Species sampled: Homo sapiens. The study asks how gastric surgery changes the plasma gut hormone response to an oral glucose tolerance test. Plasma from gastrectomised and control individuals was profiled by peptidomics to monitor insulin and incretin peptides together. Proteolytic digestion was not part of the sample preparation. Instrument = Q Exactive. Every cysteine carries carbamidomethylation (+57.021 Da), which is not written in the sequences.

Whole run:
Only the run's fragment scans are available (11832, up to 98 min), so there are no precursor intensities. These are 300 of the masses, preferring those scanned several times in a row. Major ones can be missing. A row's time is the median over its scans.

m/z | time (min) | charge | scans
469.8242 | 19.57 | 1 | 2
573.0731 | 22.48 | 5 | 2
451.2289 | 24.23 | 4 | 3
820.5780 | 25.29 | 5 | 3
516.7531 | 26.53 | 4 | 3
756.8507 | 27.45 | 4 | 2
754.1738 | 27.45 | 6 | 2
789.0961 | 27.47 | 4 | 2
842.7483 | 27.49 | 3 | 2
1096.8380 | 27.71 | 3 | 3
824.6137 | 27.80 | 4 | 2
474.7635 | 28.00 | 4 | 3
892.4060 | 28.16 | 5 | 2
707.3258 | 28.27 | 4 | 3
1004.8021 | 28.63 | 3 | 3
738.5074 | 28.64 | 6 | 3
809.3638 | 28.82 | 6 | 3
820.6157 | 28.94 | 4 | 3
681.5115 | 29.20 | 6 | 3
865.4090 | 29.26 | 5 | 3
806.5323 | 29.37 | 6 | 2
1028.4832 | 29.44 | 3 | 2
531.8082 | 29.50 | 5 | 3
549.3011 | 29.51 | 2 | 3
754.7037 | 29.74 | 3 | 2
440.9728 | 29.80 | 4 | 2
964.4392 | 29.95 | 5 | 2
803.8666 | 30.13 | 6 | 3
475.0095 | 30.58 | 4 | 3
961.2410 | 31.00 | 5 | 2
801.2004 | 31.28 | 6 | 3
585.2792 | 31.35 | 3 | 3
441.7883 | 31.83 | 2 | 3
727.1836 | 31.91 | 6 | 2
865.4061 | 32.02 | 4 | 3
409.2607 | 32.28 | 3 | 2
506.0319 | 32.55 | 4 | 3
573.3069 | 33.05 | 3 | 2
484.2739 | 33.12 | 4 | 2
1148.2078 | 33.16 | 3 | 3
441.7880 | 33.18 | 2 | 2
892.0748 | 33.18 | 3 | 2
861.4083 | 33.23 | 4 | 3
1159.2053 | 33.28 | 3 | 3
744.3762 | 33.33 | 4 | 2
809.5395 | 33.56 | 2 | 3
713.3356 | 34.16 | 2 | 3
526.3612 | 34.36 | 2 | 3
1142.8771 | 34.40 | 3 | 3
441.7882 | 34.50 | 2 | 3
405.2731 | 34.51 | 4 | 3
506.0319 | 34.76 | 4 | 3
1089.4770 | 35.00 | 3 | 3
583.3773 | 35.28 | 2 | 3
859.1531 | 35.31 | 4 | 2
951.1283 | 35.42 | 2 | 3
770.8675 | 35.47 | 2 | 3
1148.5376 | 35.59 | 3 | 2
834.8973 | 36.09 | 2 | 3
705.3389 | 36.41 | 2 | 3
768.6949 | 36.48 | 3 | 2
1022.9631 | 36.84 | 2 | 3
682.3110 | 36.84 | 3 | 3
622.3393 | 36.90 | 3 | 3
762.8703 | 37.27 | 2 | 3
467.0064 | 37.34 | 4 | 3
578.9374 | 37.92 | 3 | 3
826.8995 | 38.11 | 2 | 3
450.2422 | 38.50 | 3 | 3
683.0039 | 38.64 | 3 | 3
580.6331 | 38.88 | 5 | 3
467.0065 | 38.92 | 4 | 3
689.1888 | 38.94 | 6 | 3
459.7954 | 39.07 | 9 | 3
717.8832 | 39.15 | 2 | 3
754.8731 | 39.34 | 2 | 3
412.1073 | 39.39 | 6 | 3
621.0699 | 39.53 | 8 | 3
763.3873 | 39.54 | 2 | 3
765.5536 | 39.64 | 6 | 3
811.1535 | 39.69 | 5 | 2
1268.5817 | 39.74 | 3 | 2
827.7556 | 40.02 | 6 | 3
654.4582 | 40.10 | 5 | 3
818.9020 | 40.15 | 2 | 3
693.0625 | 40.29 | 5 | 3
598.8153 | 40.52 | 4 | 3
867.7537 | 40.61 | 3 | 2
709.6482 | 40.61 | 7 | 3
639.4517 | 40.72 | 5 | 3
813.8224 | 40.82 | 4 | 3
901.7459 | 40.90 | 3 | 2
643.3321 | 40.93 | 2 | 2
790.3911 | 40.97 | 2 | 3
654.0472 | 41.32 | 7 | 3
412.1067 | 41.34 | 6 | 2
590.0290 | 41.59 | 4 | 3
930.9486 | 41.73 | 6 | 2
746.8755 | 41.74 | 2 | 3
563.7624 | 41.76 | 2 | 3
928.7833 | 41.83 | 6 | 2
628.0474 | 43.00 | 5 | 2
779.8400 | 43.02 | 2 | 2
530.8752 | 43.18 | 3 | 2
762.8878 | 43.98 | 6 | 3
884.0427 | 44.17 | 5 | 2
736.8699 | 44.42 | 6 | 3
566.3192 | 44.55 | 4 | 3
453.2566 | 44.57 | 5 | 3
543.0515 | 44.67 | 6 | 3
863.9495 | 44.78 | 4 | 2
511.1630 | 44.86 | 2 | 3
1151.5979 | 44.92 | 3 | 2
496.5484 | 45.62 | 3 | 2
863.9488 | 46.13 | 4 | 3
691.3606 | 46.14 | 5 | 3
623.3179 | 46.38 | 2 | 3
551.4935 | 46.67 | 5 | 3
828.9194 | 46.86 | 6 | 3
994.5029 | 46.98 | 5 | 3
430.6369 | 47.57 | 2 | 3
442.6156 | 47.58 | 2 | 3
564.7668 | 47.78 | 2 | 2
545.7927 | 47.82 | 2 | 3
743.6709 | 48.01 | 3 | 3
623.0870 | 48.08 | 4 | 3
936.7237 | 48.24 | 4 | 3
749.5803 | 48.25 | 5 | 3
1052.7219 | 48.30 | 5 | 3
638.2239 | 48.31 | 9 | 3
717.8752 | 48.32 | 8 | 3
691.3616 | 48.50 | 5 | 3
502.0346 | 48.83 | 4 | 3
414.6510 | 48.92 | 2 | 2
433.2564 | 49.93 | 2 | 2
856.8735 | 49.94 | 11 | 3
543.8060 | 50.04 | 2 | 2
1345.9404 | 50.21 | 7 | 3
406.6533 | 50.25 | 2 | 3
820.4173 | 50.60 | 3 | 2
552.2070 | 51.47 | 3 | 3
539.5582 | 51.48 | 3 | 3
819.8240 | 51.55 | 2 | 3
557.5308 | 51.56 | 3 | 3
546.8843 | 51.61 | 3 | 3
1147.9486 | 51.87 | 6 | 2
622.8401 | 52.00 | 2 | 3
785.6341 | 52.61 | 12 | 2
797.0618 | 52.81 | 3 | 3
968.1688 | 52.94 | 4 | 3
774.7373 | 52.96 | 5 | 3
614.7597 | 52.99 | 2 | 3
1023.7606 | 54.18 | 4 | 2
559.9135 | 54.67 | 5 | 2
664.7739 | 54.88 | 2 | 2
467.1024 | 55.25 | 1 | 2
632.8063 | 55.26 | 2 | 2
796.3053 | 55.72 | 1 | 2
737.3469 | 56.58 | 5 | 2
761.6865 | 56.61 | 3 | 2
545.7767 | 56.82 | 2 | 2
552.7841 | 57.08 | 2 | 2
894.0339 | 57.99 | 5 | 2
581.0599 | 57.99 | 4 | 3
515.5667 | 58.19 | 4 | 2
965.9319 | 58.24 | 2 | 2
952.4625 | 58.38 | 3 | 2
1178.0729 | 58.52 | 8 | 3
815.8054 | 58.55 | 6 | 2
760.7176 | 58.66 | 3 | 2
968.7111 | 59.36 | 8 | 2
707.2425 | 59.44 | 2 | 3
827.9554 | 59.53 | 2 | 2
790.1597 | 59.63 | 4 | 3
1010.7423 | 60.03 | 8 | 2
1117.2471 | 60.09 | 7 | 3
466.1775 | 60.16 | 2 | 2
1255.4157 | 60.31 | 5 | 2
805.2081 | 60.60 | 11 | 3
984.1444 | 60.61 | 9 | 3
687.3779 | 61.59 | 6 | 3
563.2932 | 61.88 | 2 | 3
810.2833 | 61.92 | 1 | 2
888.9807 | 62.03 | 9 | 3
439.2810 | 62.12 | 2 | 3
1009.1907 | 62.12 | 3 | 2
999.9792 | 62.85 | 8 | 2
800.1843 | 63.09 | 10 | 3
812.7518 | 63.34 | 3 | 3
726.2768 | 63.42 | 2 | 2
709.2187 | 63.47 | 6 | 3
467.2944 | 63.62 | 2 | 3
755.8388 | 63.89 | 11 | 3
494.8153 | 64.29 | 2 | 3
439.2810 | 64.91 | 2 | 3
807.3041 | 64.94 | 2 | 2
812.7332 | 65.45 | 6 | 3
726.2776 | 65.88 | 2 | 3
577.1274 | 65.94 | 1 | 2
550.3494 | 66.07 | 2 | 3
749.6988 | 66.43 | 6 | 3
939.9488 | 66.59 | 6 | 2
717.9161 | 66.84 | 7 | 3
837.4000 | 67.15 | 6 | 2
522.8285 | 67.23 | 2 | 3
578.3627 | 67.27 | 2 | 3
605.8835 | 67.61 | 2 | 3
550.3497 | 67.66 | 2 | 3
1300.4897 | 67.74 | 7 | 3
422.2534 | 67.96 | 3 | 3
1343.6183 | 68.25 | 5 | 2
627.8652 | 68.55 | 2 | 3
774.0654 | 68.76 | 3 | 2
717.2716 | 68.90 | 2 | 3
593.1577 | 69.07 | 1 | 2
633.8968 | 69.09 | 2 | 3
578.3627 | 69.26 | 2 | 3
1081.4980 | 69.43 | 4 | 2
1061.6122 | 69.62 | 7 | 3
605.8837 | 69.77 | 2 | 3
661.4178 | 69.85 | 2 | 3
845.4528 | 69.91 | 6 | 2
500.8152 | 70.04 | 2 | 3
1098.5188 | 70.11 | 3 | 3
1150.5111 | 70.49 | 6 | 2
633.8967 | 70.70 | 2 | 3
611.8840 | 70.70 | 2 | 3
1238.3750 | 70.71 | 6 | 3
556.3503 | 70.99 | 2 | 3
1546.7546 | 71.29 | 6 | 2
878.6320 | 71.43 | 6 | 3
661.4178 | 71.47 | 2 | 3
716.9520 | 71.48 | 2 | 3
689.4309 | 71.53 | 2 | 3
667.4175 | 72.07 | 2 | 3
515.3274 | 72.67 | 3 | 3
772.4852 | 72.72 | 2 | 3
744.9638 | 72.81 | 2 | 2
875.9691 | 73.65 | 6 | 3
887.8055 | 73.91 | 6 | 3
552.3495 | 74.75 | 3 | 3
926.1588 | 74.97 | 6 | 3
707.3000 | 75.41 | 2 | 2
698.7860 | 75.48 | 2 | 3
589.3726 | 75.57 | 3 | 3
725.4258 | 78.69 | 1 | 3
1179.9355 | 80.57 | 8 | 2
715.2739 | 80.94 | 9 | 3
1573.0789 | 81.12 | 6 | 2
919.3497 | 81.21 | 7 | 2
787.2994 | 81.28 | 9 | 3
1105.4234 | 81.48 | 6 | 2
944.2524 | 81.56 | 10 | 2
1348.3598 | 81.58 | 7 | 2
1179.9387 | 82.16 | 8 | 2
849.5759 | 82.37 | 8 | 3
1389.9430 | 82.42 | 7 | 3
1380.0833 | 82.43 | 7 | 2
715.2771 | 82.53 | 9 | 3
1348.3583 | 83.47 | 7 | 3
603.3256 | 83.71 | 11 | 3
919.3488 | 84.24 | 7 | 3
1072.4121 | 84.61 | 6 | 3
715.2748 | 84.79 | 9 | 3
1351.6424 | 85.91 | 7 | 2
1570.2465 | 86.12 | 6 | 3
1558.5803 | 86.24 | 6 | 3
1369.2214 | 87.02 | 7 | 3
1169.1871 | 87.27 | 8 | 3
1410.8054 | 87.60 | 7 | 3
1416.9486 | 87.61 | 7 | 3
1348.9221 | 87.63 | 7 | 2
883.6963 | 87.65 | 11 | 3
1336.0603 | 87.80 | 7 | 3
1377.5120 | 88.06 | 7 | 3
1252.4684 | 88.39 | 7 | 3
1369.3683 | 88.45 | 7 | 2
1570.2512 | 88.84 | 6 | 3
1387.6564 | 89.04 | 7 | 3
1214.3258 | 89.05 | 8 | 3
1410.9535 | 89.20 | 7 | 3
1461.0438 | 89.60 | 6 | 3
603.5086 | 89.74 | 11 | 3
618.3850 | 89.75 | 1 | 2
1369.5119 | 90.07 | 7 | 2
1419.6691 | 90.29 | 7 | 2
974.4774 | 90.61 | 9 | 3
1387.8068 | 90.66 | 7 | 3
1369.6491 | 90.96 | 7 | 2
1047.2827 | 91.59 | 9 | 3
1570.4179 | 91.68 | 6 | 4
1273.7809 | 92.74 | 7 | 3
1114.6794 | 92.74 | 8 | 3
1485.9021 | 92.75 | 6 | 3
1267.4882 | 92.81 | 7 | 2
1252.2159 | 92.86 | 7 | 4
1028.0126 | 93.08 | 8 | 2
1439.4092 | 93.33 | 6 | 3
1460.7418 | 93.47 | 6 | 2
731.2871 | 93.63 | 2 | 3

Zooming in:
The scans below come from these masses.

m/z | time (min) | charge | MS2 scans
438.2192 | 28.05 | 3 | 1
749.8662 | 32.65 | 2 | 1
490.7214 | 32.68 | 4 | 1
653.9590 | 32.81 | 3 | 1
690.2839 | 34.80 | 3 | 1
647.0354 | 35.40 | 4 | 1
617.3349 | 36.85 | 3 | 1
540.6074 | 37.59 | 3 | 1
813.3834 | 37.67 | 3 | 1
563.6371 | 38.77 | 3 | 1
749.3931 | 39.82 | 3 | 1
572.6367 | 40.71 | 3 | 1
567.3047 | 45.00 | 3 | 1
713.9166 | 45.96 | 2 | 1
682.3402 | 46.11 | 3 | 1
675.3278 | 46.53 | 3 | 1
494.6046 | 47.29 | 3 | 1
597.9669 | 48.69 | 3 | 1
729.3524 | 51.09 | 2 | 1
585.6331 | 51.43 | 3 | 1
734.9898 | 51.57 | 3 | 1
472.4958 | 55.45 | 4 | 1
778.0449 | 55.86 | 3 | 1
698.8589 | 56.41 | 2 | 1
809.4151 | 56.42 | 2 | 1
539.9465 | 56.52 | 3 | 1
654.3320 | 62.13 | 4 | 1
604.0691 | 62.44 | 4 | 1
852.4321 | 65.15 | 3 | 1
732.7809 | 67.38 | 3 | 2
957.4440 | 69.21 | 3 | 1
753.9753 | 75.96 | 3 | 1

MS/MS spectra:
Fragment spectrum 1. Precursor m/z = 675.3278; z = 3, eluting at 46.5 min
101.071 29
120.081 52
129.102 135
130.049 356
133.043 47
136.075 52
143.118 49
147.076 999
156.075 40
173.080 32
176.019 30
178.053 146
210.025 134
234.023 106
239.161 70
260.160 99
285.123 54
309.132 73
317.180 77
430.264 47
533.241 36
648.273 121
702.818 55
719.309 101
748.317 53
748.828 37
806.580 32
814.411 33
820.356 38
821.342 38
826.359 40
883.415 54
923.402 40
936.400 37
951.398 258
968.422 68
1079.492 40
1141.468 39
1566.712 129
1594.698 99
Candidates, best first:
1. RNFDDATMKAGQCVIGLQ 99%
Assigned peaks: 147.076: y1; 260.160: y2; 317.180: y3; 430.264: y4; 533.241: b4; 648.273: b5; 719.309: b6; 820.356: b7; 951.398: b8; 1079.492: b9; 748.317: b13^2; 1594.698: b14; 130.049: y1-NH3; 923.402: a8; 1566.712: a14; 101.071: Imm-Q; 120.081: Imm-F; 133.043: Imm-C(cam)

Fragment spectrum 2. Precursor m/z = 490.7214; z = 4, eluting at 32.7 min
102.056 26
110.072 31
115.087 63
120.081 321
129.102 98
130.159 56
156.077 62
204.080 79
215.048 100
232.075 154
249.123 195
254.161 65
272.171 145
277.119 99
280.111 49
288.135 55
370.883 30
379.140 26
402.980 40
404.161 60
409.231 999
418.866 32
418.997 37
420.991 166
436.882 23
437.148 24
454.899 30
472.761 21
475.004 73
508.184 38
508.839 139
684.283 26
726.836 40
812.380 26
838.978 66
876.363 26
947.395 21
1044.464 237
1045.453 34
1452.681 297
Candidates, best first:
1. ACFEPANQMVKCDPRH 90%
Assigned peaks: 156.077: y1; 409.231: y3; 684.283: y5; 812.380: y6; 1452.681: y12; 726.836: y12^2; 232.075: b2; 379.140: b3; 508.184: b4; 204.080: a2; 249.123: int(FE-CO); 254.161: int(PR); 277.119: int(FE); 404.161: int(KCD); 437.148: int(CFE); 102.056: Imm-E; 110.072: Imm-H; 120.081: Imm-F

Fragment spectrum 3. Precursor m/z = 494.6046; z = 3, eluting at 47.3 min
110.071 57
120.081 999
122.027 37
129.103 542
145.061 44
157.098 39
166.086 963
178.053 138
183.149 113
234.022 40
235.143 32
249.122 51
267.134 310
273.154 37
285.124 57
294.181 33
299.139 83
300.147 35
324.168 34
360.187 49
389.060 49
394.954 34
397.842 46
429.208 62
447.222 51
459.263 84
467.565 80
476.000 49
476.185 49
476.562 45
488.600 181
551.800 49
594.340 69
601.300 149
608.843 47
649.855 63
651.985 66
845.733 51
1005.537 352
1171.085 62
Candidates, best first:
1. SGKSSPFKVSPLTF 99%
Assigned peaks: 166.086: y1; 267.134: y2; 145.061: b2; 273.154: b3; 360.187: b4; 447.222: b5; 1005.537: b10; 551.800: b11^2; 249.122: y2-H2O; 459.263: y4-H2O; 429.208: b5-H2O; 649.855: b13-H2O^2; 488.600: prec-H2O^3; 120.081: Imm-F

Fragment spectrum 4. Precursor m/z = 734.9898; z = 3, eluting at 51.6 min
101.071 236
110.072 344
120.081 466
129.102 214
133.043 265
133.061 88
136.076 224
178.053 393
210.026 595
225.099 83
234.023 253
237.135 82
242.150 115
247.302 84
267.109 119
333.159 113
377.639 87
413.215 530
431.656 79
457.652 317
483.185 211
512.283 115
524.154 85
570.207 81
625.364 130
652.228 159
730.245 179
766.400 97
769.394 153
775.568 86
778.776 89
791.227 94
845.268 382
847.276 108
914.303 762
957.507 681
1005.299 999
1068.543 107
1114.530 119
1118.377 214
Candidates, best first:
1. HESESCDCLQGFQIVHSLG 99%
Assigned peaks: 413.215: y4; 512.283: y5; 625.364: y6; 957.507: y9; 267.109: b2; 483.185: b4; 570.207: b5; 730.245: b6; 845.268: b7; 1005.299: b8; 1118.377: b9; 652.228: b11^2; 1068.543: y10-NH3; 225.099: int(HS); 237.135: int(VH); 242.150: int(LQ); 101.071: Imm-Q; 110.072: Imm-H; 120.081: Imm-F; 133.043: Imm-C(cam)

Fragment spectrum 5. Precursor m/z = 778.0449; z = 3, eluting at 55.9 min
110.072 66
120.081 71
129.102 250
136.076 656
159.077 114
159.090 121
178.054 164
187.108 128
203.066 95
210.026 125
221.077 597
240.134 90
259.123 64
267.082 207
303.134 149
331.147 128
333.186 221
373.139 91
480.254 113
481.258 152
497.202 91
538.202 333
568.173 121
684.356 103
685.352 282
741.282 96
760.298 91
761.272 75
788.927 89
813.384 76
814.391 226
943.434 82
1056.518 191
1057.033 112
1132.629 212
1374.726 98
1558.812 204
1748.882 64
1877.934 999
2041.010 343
Candidates, best first:
1. KEKHYYIGIIETTWDYASD 90%
Assigned peaks: 221.077: y2; 1132.629: b9; 1374.726: b11; 788.927: b13^2; 1877.934: b15; 2041.010: b16; 1056.518: b17^2; 203.066: y2-H2O; 240.134: b2-H2O; 1558.812: b13-H2O; 159.077: int(AS); 110.072: Imm-H; 136.076: Imm-Y; 159.090: Imm-W

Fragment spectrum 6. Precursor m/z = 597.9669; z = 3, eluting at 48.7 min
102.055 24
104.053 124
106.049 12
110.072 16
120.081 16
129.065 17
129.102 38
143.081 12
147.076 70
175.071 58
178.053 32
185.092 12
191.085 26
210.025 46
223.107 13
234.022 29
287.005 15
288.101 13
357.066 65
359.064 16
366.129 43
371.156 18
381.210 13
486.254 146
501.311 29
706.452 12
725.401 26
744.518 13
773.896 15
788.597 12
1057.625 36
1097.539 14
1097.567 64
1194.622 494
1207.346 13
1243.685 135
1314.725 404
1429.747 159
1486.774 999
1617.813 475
Candidates, best first:
1. SSMGDAGEMVRQARILA 90%
Assigned peaks: 1057.625: y9; 1243.685: y11; 1314.725: y12; 1429.747: y13; 1486.774: y14; 1617.813: y15; 175.071: b2; 288.101: b3-H2O; 147.076: a2; 129.065: int(AG); 102.055: Imm-E; 104.053: Imm-M

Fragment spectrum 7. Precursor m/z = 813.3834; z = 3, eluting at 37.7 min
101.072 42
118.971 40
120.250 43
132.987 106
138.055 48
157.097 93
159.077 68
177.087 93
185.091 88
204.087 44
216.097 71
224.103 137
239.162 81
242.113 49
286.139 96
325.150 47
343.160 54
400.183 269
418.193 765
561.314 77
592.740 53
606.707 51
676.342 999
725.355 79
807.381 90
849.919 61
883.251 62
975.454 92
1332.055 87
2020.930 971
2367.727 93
Candidates, best first:
1. RQIYDPKYCPQGTVADGAPSGTG 90%
Assigned peaks: 177.087: y2; 418.193: y5; 561.314: b4; 676.342: b5; 725.355: b11^2; 975.454: b17^2; 159.077: y2-H2O; 216.097: y3-H2O; 400.183: y5-H2O; 807.381: prec-H2O^3; 157.097: int(PS-CO); 185.091: int(PS); 224.103: int(PSG-H2O); 242.113: int(PSG); 286.139: int(VAD); 343.160: int(VADG); 101.072: Imm-Q

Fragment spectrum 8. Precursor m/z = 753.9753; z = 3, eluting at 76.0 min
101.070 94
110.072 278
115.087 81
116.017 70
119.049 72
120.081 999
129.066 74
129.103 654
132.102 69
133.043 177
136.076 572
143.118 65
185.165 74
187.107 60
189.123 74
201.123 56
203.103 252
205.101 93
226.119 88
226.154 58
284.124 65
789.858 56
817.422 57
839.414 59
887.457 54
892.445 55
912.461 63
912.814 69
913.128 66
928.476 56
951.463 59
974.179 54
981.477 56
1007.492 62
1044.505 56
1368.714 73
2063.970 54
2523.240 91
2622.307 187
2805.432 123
Candidates, best first: no peptide assigned

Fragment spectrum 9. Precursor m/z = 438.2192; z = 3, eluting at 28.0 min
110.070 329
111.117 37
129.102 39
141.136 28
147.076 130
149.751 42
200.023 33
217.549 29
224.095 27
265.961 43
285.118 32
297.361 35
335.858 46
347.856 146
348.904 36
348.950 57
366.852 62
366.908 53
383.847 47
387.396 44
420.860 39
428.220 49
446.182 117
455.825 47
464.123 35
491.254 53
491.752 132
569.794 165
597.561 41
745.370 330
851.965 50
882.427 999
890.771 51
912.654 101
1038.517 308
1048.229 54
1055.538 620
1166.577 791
Candidates, best first:
1. RECISVHVGQAG 99%
Assigned peaks: 147.076: y2; 446.182: b3; 745.370: b6; 882.427: b7; 491.254: b8^2; 1038.517: b9; 1166.577: b10; 110.070: Imm-H

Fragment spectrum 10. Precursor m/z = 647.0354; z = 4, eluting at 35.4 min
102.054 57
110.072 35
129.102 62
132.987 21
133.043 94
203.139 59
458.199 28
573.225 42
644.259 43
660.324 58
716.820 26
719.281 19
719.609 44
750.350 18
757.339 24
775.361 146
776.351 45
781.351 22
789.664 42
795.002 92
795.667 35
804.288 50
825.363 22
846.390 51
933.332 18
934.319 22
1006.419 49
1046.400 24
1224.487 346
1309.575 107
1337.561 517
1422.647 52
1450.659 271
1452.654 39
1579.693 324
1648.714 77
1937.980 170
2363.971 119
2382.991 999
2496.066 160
Candidates, best first:
1. KVHTECCHGDLLECADDRADLA 90%
Assigned peaks: 203.139: y2; 660.324: y6; 775.361: y7; 846.390: y8; 1006.419: y9; 458.199: b7^2; 1224.487: b10; 1337.561: b11; 1450.659: b12; 1579.693: b13; 2382.991: b20; 795.002: b20^3; 2496.066: b21; 757.339: y7-H2O; 716.820: b12-H2O^2; 781.351: b13-H2O^2; 1309.575: a11; 102.054: Imm-E; 110.072: Imm-H; 133.043: Imm-C(cam)

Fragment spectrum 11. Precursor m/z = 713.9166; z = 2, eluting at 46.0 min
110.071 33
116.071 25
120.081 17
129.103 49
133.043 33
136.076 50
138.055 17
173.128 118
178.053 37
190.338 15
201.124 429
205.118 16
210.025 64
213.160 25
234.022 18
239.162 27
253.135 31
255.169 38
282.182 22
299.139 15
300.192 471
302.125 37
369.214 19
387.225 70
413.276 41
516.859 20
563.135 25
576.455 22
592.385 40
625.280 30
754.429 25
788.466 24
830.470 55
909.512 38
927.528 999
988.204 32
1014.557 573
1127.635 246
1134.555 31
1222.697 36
Candidates, best first:
1. SLVISPPVRTATVS 90%
Assigned peaks: 205.118: y2; 830.470: y8; 927.528: y9; 1014.557: y10; 1127.635: y11; 201.124: b2; 300.192: b3; 413.276: b4; 909.512: y9-H2O; 282.182: b3-H2O; 173.128: a2; 213.160: int(LV)

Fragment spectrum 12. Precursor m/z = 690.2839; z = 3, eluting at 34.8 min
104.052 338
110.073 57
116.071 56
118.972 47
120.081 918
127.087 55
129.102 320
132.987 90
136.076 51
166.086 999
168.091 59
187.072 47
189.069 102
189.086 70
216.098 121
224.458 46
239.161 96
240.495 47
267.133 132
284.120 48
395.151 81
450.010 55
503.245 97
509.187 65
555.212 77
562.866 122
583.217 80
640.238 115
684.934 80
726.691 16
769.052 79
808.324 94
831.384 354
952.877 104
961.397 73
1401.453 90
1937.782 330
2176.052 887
Candidates, best first:
1. MGPCHGPEENEYKSEGTF 90%
Assigned peaks: 166.086: y1; 267.133: y2; 831.384: y7; 1937.782: y17; 189.069: b2; 583.217: b5; 640.238: b6; 555.212: b10^2; 187.072: int(EG); 395.151: int(PCH); 104.052: Imm-M; 110.073: Imm-H; 120.081: Imm-F; 136.076: Imm-Y

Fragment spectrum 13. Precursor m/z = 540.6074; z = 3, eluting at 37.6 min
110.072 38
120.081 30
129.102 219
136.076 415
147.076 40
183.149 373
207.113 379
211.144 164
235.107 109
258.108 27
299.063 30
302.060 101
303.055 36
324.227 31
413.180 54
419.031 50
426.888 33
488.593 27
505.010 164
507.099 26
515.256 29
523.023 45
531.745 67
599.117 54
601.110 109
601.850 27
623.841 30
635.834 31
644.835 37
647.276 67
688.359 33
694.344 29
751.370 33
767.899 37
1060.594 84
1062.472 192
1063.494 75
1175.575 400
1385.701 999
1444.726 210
Candidates, best first:
1. YAPIISAEKAYHEQ 99%
Assigned peaks: 147.076: y1; 413.180: y3; 647.276: y5; 1062.472: y9; 531.745: y9^2; 1175.575: y10; 644.835: y11^2; 1385.701: y12; 235.107: b2; 258.108: y2-H2O; 635.834: y11-H2O^2; 207.113: a2; 183.149: int(PI-CO); 211.144: int(PI); 324.227: int(PII); 110.072: Imm-H; 136.076: Imm-Y

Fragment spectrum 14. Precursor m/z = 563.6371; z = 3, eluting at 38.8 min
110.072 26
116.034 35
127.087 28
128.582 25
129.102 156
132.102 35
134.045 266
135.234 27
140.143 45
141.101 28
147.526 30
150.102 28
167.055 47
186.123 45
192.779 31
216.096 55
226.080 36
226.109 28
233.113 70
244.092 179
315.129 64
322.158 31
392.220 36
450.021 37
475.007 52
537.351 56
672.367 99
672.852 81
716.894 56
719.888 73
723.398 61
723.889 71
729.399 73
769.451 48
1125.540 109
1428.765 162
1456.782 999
Candidates, best first:
1. NEATGGKYVPRAVLVD 90%
Assigned peaks: 134.045: y1; 233.113: y2; 769.451: y7; 723.398: y14^2; 244.092: b2; 315.129: b3; 672.367: b13^2; 1456.782: b14; 116.034: y1-H2O; 1428.765: y14-NH3; 226.080: b2-H2O; 719.888: b14-H2O^2; 216.096: a2; 186.123: int(GK); 537.351: int(PRAVL)

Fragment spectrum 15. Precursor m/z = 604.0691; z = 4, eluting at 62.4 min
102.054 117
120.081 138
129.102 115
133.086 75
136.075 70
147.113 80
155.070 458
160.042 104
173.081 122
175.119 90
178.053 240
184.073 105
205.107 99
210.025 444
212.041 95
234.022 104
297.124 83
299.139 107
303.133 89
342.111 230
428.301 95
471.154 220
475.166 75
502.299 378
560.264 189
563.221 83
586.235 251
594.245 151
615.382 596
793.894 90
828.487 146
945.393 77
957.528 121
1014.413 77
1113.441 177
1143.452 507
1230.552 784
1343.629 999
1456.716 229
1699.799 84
Candidates, best first:
1. WAKGHYTEGAELIENVLEVVR 90%
Assigned peaks: 175.119: y1; 502.299: y4; 615.382: y5; 828.487: y7; 957.528: y8; 1230.552: b11; 1343.629: b12; 1456.716: b13; 1699.799: b15; 102.054: Imm-E; 136.075: Imm-Y

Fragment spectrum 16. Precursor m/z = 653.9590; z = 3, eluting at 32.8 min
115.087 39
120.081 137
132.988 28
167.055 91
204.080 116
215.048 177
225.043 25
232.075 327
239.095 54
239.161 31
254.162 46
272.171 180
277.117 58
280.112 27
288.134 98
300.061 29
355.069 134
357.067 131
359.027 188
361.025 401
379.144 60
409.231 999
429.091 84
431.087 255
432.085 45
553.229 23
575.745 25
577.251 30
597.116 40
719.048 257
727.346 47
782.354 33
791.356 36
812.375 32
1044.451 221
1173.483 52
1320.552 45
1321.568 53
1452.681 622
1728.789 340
Same neutral mass as scan 2, in a different charge state and at about the same time. Recurring here: scan 2's b2, b3, y3, y6 and y12.
Candidates, best first:
1. ACFEPANQMVKCDPRH 90%
Assigned peaks: 409.231: y3; 812.375: y6; 1452.681: y12; 791.356: y13^2; 1728.789: y14; 232.075: b2; 379.144: b3; 782.354: y13-H2O^2; 204.080: a2; 254.162: int(PR); 277.117: int(FE); 120.081: Imm-F

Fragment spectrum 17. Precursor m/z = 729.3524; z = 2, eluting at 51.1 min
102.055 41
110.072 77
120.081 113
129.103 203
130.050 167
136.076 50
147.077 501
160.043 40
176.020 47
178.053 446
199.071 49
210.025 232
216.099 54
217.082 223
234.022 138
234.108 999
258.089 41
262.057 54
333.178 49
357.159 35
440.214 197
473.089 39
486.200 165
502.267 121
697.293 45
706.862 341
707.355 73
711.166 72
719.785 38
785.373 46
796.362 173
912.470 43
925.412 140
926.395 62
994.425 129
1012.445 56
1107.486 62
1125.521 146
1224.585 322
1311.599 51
Candidates, best first:
1. (-17.03)-QAKEPCVESLVSQ 99%
Assigned peaks: 147.077: y1; 234.108: y2; 333.178: y3; 440.214: b4; 697.293: b6; 796.362: b7; 925.412: b8; 1012.445: b9; 1125.521: b10; 1224.585: b11; 1311.599: b12; 130.050: y1-NH3; 216.099: y2-H2O; 217.082: y2-NH3; 994.425: b9-H2O; 258.089: int(PC); 357.159: int(PCV); 486.200: int(EPCV); 102.055: Imm-E

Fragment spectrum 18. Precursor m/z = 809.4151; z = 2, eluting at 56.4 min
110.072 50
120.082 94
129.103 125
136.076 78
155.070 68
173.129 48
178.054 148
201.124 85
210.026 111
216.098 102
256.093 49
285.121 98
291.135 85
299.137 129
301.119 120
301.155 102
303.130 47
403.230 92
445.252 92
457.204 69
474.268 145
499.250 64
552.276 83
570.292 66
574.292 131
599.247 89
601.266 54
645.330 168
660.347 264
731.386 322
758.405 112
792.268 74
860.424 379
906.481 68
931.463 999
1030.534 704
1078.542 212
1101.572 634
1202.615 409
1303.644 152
Candidates, best first:
1. LSNTTAVAEAWARLD 99%
Assigned peaks: 403.230: y3; 474.268: y4; 660.347: y5; 731.386: y6; 860.424: y7; 931.463: y8; 1030.534: y9; 1101.572: y10; 1202.615: y11; 201.124: b2; 758.405: b8; 499.250: b5-H2O; 570.292: b6-H2O; 173.129: a2; 216.098: int(NT); 285.121: int(SNT-H2O); 303.130: int(SNT)

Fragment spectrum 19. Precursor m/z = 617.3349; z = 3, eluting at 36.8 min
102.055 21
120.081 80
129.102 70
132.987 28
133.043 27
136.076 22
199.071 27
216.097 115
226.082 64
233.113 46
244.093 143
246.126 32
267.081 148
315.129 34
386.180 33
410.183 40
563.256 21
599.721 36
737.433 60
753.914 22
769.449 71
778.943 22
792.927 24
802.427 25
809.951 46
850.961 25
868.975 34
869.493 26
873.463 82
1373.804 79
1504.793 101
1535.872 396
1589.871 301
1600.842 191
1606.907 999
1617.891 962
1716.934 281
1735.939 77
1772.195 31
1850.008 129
Candidates, best first:
1. NEAYGRKYVPRAVLVD 90%
Assigned peaks: 233.113: y2; 769.449: y7; 1535.872: y13; 1606.907: y14; 1735.939: y15; 244.093: b2; 315.129: b3; 1504.793: b13; 1617.891: b14; 1716.934: b15; 1589.871: y14-NH3; 226.082: b2-H2O; 1600.842: b14-NH3; 216.097: a2; 102.055: Imm-E; 136.076: Imm-Y

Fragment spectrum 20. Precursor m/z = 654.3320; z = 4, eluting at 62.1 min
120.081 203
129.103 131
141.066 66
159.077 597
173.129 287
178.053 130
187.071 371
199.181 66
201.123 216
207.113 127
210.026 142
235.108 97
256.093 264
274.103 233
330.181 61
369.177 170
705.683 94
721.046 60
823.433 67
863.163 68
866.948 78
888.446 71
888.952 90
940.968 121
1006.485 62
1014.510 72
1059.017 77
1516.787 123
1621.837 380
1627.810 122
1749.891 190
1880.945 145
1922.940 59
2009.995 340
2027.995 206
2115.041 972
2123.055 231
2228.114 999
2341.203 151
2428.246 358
Candidates, best first:
1. DASLLSFMQGYMKHATKTAKDALS 90%
Assigned peaks: 1621.837: y15; 1749.891: y16; 1880.945: y17; 940.968: y17^2; 2027.995: y18; 1014.510: y18^2; 2115.041: y19; 705.683: y19^3; 2228.114: y20; 2341.203: y21; 2428.246: y22; 187.071: b2; 274.103: b3; 201.123: y2-H2O; 866.948: y16-NH3^2; 2009.995: y18-H2O; 256.093: b3-H2O; 369.177: b4-H2O; 159.077: a2; 207.113: int(SF-CO); 235.108: int(SF); 120.081: Imm-F

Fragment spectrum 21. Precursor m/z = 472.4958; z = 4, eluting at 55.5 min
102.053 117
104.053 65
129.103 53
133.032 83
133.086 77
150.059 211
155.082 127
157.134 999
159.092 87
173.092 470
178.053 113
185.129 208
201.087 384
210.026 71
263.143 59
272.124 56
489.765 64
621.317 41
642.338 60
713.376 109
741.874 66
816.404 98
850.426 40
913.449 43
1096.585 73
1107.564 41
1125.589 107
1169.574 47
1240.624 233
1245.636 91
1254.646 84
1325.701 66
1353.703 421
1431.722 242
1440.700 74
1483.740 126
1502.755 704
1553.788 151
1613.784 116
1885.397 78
Candidates, best first:
1. AIAEAWARLDHKFDLM 90%
Assigned peaks: 150.059: y1; 263.143: y2; 1245.636: y10; 1431.722: y11; 1502.755: y12; 816.404: y13^2; 185.129: b2; 1613.784: y13-H2O; 157.134: a2; 173.092: int(AE-CO); 201.087: int(AE); 272.124: int(AEA); 104.053: Imm-M; 159.092: Imm-W

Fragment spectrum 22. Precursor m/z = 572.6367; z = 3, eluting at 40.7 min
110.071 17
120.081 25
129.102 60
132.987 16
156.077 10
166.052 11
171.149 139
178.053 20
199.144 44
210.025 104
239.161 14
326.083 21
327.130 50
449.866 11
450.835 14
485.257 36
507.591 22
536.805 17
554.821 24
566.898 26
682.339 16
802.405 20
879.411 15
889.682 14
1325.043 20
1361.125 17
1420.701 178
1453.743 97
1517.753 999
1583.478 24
Candidates, best first:
1. VVPGGDLAKVQRAVCM(+15.99) 90%
Assigned peaks: 166.052: y1; 326.083: y2; 879.411: y7; 682.339: y12^2; 1420.701: y13; 1517.753: y14; 199.144: b2; 171.149: a2; 327.130: int(PGGD)

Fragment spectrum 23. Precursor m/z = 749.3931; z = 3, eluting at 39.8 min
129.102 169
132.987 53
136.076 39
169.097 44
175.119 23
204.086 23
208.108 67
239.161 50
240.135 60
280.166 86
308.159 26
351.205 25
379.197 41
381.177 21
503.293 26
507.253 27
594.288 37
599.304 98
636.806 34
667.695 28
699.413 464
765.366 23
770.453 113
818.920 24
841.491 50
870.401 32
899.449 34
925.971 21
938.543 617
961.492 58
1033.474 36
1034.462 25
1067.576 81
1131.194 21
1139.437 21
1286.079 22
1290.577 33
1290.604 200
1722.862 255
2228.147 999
Candidates, best first:
1. QPVAQSYGGYKEPAAPVSIQR 99%
Assigned peaks: 175.119: y1; 503.293: y4; 699.413: y6; 770.453: y7; 841.491: y8; 938.543: y9; 1067.576: y10; 1722.862: y16; 925.971: y17^2; 961.492: y18^2; 208.108: b2-H2O; 308.159: b3-NH3; 379.197: b4-NH3; 507.253: b5-NH3; 594.288: b6-NH3; 870.401: b9-H2O; 1033.474: b10-H2O; 1034.462: b10-NH3; 1290.604: b12-H2O; 765.366: b15-H2O^2; 169.097: int(PA); 240.135: int(PAA); 136.076: Imm-Y

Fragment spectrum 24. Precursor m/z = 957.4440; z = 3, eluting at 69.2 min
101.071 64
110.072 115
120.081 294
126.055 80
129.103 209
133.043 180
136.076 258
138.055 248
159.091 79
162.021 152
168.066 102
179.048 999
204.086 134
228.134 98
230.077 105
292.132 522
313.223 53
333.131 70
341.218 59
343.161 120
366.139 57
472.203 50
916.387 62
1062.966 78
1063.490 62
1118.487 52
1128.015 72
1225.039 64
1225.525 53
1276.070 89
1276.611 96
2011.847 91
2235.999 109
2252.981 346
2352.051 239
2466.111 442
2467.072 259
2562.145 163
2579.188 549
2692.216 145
Candidates, best first:
1. NDLEDKNSPFYYDWHSLQVGGLIC 90%
Assigned peaks: 179.048: y1; 292.132: y2; 230.077: b2; 343.161: b3; 472.203: b4; 2011.847: b16; 1062.966: b17^2; 2252.981: b18; 2352.051: b19; 2466.111: b21; 2579.188: b22; 1118.487: b18-NH3^2; 1225.039: b21-NH3^2; 2562.145: b22-NH3; 228.134: int(QV); 341.218: int(LQV); 101.071: Imm-Q; 110.072: Imm-H; 120.081: Imm-F; 133.043: Imm-C(cam); 136.076: Imm-Y; 159.091: Imm-W

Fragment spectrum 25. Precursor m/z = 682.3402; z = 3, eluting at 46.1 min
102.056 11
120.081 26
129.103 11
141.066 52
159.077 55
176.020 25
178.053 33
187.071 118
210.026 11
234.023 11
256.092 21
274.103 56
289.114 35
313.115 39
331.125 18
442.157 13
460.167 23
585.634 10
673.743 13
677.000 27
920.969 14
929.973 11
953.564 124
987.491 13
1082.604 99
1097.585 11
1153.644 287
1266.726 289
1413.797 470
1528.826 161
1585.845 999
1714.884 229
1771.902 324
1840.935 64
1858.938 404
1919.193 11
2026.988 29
Candidates, best first:
1. ADSGEGDFLAEGGGVRGPRVV 99%
Assigned peaks: 953.564: y10; 1082.604: y11; 1153.644: y12; 1266.726: y13; 1413.797: y14; 1528.826: y15; 1585.845: y16; 1714.884: y17; 1771.902: y18; 1858.938: y19; 929.973: y19^2; 987.491: y20^2; 187.071: b2; 274.103: b3; 331.125: b4; 460.167: b5; 1840.935: y19-H2O; 920.969: y19-H2O^2; 256.092: b3-H2O; 313.115: b4-H2O; 442.157: b5-H2O; 159.077: a2; 102.056: Imm-E; 120.081: Imm-F

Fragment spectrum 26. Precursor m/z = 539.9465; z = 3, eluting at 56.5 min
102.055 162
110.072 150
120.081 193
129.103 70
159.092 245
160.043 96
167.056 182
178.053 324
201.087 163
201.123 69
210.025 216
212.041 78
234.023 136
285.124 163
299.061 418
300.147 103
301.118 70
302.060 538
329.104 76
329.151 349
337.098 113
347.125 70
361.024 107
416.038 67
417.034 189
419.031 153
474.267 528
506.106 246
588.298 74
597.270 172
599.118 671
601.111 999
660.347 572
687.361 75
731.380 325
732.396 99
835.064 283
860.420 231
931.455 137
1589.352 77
Same neutral mass as scan 18, in a different charge state and at about the same time. Recurring here: that scan's b2, y4, y5, y6, y7 and y8.
Candidates, best first:
1. LSNTTAVAEAWARLD 99%
Assigned peaks: 474.267: y4; 660.347: y5; 731.380: y6; 860.420: y7; 931.455: y8; 201.123: b2; 588.298: b6; 687.361: b7; 102.055: Imm-E; 159.092: Imm-W

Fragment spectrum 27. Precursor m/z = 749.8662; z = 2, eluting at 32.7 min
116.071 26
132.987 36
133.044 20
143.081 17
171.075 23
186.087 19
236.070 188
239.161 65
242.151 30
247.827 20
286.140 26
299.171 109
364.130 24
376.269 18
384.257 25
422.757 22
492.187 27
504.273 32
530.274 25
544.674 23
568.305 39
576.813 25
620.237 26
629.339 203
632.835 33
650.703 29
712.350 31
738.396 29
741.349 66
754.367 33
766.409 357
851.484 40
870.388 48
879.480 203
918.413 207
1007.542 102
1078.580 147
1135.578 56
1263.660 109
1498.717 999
Candidates, best first:
1. MREIVHIQAGQCG 50%
2. MREIVHLQAGQCG 50%
The I/L forms fit the peaks equally well.
Assigned peaks for the leading candidate: 236.070: y2; 364.130: y3; 492.187: y5; 620.237: y6; 870.388: y8; 530.274: b4; 629.339: b5; 766.409: b6; 879.480: b7; 1007.542: b8; 504.273: b8^2; 1078.580: b9; 568.305: b10^2; 1263.660: b11; 712.350: b12^2; 851.484: a7; 741.349: prec-NH3^2; 1498.717: prec; 186.087: int(GQ); 242.151: int(IQ); 133.044: Imm-C(cam)

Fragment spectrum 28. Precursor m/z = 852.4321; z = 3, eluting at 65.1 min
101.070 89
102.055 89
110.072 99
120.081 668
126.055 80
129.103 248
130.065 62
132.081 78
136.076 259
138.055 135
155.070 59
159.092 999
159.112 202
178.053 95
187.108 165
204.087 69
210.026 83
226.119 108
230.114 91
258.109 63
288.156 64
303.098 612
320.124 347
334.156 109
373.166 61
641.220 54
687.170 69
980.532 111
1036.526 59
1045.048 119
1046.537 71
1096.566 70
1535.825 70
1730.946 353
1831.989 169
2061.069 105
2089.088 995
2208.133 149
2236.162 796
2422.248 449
Candidates, best first:
1. SVTSTFSKLREQLGPVTQEFWD 90%
Assigned peaks: 320.124: y2; 187.108: b2; 288.156: b3; 1730.946: b16; 1831.989: b17; 980.532: b18^2; 2089.088: b19; 1045.048: b19^2; 2236.162: b20; 2422.248: b21; 159.112: a2; 230.114: int(TQ); 258.109: int(EQ); 334.156: int(FW); 101.070: Imm-Q; 102.055: Imm-E; 120.081: Imm-F; 159.092: Imm-W

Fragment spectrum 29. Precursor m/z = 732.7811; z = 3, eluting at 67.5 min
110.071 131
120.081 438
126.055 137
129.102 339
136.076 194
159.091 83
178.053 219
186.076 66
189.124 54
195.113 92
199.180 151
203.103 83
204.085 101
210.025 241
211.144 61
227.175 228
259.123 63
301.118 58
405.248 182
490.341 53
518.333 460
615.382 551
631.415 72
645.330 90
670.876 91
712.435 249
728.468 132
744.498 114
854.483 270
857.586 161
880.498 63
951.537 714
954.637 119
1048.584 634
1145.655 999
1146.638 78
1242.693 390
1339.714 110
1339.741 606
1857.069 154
Candidates, best first:
1. LLLPPPLLPPPPPPANARLAAA 99%
Assigned peaks: 854.483: y9; 951.537: y10; 1048.584: y11; 1145.655: y12; 1242.693: y13; 1339.741: y14; 1857.069: y19; 227.175: b2; 631.415: b6; 744.498: b7; 857.586: b8; 954.637: b9; 199.180: a2; 195.113: int(PP); 211.144: int(LP); 405.248: int(LPPP); 518.333: int(PPPLL); 615.382: int(PPPLLP)

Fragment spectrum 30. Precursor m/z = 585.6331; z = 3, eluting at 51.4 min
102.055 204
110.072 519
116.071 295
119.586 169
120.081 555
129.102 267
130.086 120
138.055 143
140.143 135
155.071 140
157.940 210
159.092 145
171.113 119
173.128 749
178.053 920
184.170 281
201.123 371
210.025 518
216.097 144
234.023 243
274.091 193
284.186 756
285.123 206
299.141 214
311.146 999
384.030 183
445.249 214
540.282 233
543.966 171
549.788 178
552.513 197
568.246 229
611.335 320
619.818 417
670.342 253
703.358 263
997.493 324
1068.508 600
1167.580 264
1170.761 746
Relative to scan 26, the neutral mass is about 137.06 Da heavier. The peaks in common include scan 26's b2. Shifted by that mass: that scan's y4 to 611.335 (y5 here), y7 to 997.493 (y8 here), y8 to 1068.508 (y9 here).
Candidates, best first:
1. LSNTTAVAEAWARLDH 99%
Assigned peaks: 540.282: y4; 611.335: y5; 997.493: y8; 1068.508: y9; 1167.580: y10; 619.818: y11^2; 670.342: y12^2; 201.123: b2; 173.128: a2; 102.055: Imm-E; 110.072: Imm-H; 159.092: Imm-W

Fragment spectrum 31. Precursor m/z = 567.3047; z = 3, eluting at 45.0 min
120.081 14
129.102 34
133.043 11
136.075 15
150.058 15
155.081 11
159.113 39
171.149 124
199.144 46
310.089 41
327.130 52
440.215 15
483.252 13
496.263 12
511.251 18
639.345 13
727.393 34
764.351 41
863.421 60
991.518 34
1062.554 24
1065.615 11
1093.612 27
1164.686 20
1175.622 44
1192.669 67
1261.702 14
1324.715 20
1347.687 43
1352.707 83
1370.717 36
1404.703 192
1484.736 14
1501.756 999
Compared with scan 22, the neutral mass is about 16.00 Da lighter. The peaks in common include that scan's b2. Shifted by that mass: that scan's y1 to 150.058, y2 to 310.089, y7 to 863.421, y13 to 1404.703, y14 to 1501.756.
Candidates, best first:
1. VVPGGDLAKVQRAVCM 99%
Assigned peaks: 150.058: y1; 310.089: y2; 764.351: y6; 863.421: y7; 991.518: y8; 496.263: y8^2; 1062.554: y9; 1347.687: y12; 1404.703: y13; 1501.756: y14; 199.144: b2; 1484.736: y14-NH3; 171.149: a2; 155.081: int(PG); 327.130: int(PGGD); 440.215: int(PGGDL); 511.251: int(PGGDLA); 133.043: Imm-C(cam)

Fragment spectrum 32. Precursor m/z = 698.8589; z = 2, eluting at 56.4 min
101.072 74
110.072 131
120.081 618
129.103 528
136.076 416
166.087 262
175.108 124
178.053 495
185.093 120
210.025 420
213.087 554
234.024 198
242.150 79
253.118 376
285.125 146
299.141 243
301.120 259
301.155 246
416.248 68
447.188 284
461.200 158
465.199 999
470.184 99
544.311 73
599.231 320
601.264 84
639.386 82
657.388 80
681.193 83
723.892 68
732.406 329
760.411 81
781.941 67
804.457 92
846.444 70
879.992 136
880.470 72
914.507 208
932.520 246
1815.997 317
Candidates, best first:
1. SSKLGALFQPDSF 99%
Assigned peaks: 166.087: y1; 253.118: y2; 465.199: y4; 416.248: b4; 544.311: b6; 657.388: b7; 804.457: b8; 932.520: b9; 447.188: y4-H2O; 639.386: b7-H2O; 914.507: b9-H2O; 242.150: int(LGA); 101.072: Imm-Q; 120.081: Imm-F

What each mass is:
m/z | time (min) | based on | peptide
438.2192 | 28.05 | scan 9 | RECISVHVGQAG
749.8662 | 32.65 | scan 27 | MREIVHIQAGQCG (I or L uncertain)
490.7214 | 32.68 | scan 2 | ACFEPANQMVKCDPRH
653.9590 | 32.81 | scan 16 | ACFEPANQMVKCDPRH
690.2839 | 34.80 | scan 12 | MGPCHGPEENEYKSEGTF
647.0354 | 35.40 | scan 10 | KVHTECCHGDLLECADDRADLA
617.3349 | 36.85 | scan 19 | NEAYGRKYVPRAVLVD
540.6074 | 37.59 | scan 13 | YAPIISAEKAYHEQ
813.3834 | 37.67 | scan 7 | RQIYDPKYCPQGTVADGAPSGTG
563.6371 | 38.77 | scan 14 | NEATGGKYVPRAVLVD
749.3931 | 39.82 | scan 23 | QPVAQSYGGYKEPAAPVSIQR
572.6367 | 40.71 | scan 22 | VVPGGDLAKVQRAVCM(+15.99)
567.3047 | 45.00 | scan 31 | VVPGGDLAKVQRAVCM
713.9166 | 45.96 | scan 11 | SLVISPPVRTATVS
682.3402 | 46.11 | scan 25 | ADSGEGDFLAEGGGVRGPRVV
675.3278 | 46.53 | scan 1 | RNFDDATMKAGQCVIGLQ
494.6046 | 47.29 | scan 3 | SGKSSPFKVSPLTF
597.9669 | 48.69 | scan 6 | SSMGDAGEMVRQARILA
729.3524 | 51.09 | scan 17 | (-17.03)-QAKEPCVESLVSQ
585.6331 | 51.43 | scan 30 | LSNTTAVAEAWARLDH
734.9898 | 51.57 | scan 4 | HESESCDCLQGFQIVHSLG
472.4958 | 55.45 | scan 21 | AIAEAWARLDHKFDLM
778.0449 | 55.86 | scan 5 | KEKHYYIGIIETTWDYASD
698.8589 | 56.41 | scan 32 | SSKLGALFQPDSF
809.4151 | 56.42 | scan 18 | LSNTTAVAEAWARLD
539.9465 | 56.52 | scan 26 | LSNTTAVAEAWARLD
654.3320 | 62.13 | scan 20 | DASLLSFMQGYMKHATKTAKDALS
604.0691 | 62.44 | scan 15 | WAKGHYTEGAELIENVLEVVR
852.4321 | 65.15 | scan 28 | SVTSTFSKLREQLGPVTQEFWD
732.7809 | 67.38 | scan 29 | LLLPPPLLPPPPPPANARLAAA
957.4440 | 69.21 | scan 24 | NDLEDKNSPFYYDWHSLQVGGLIC
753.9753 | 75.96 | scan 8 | unassigned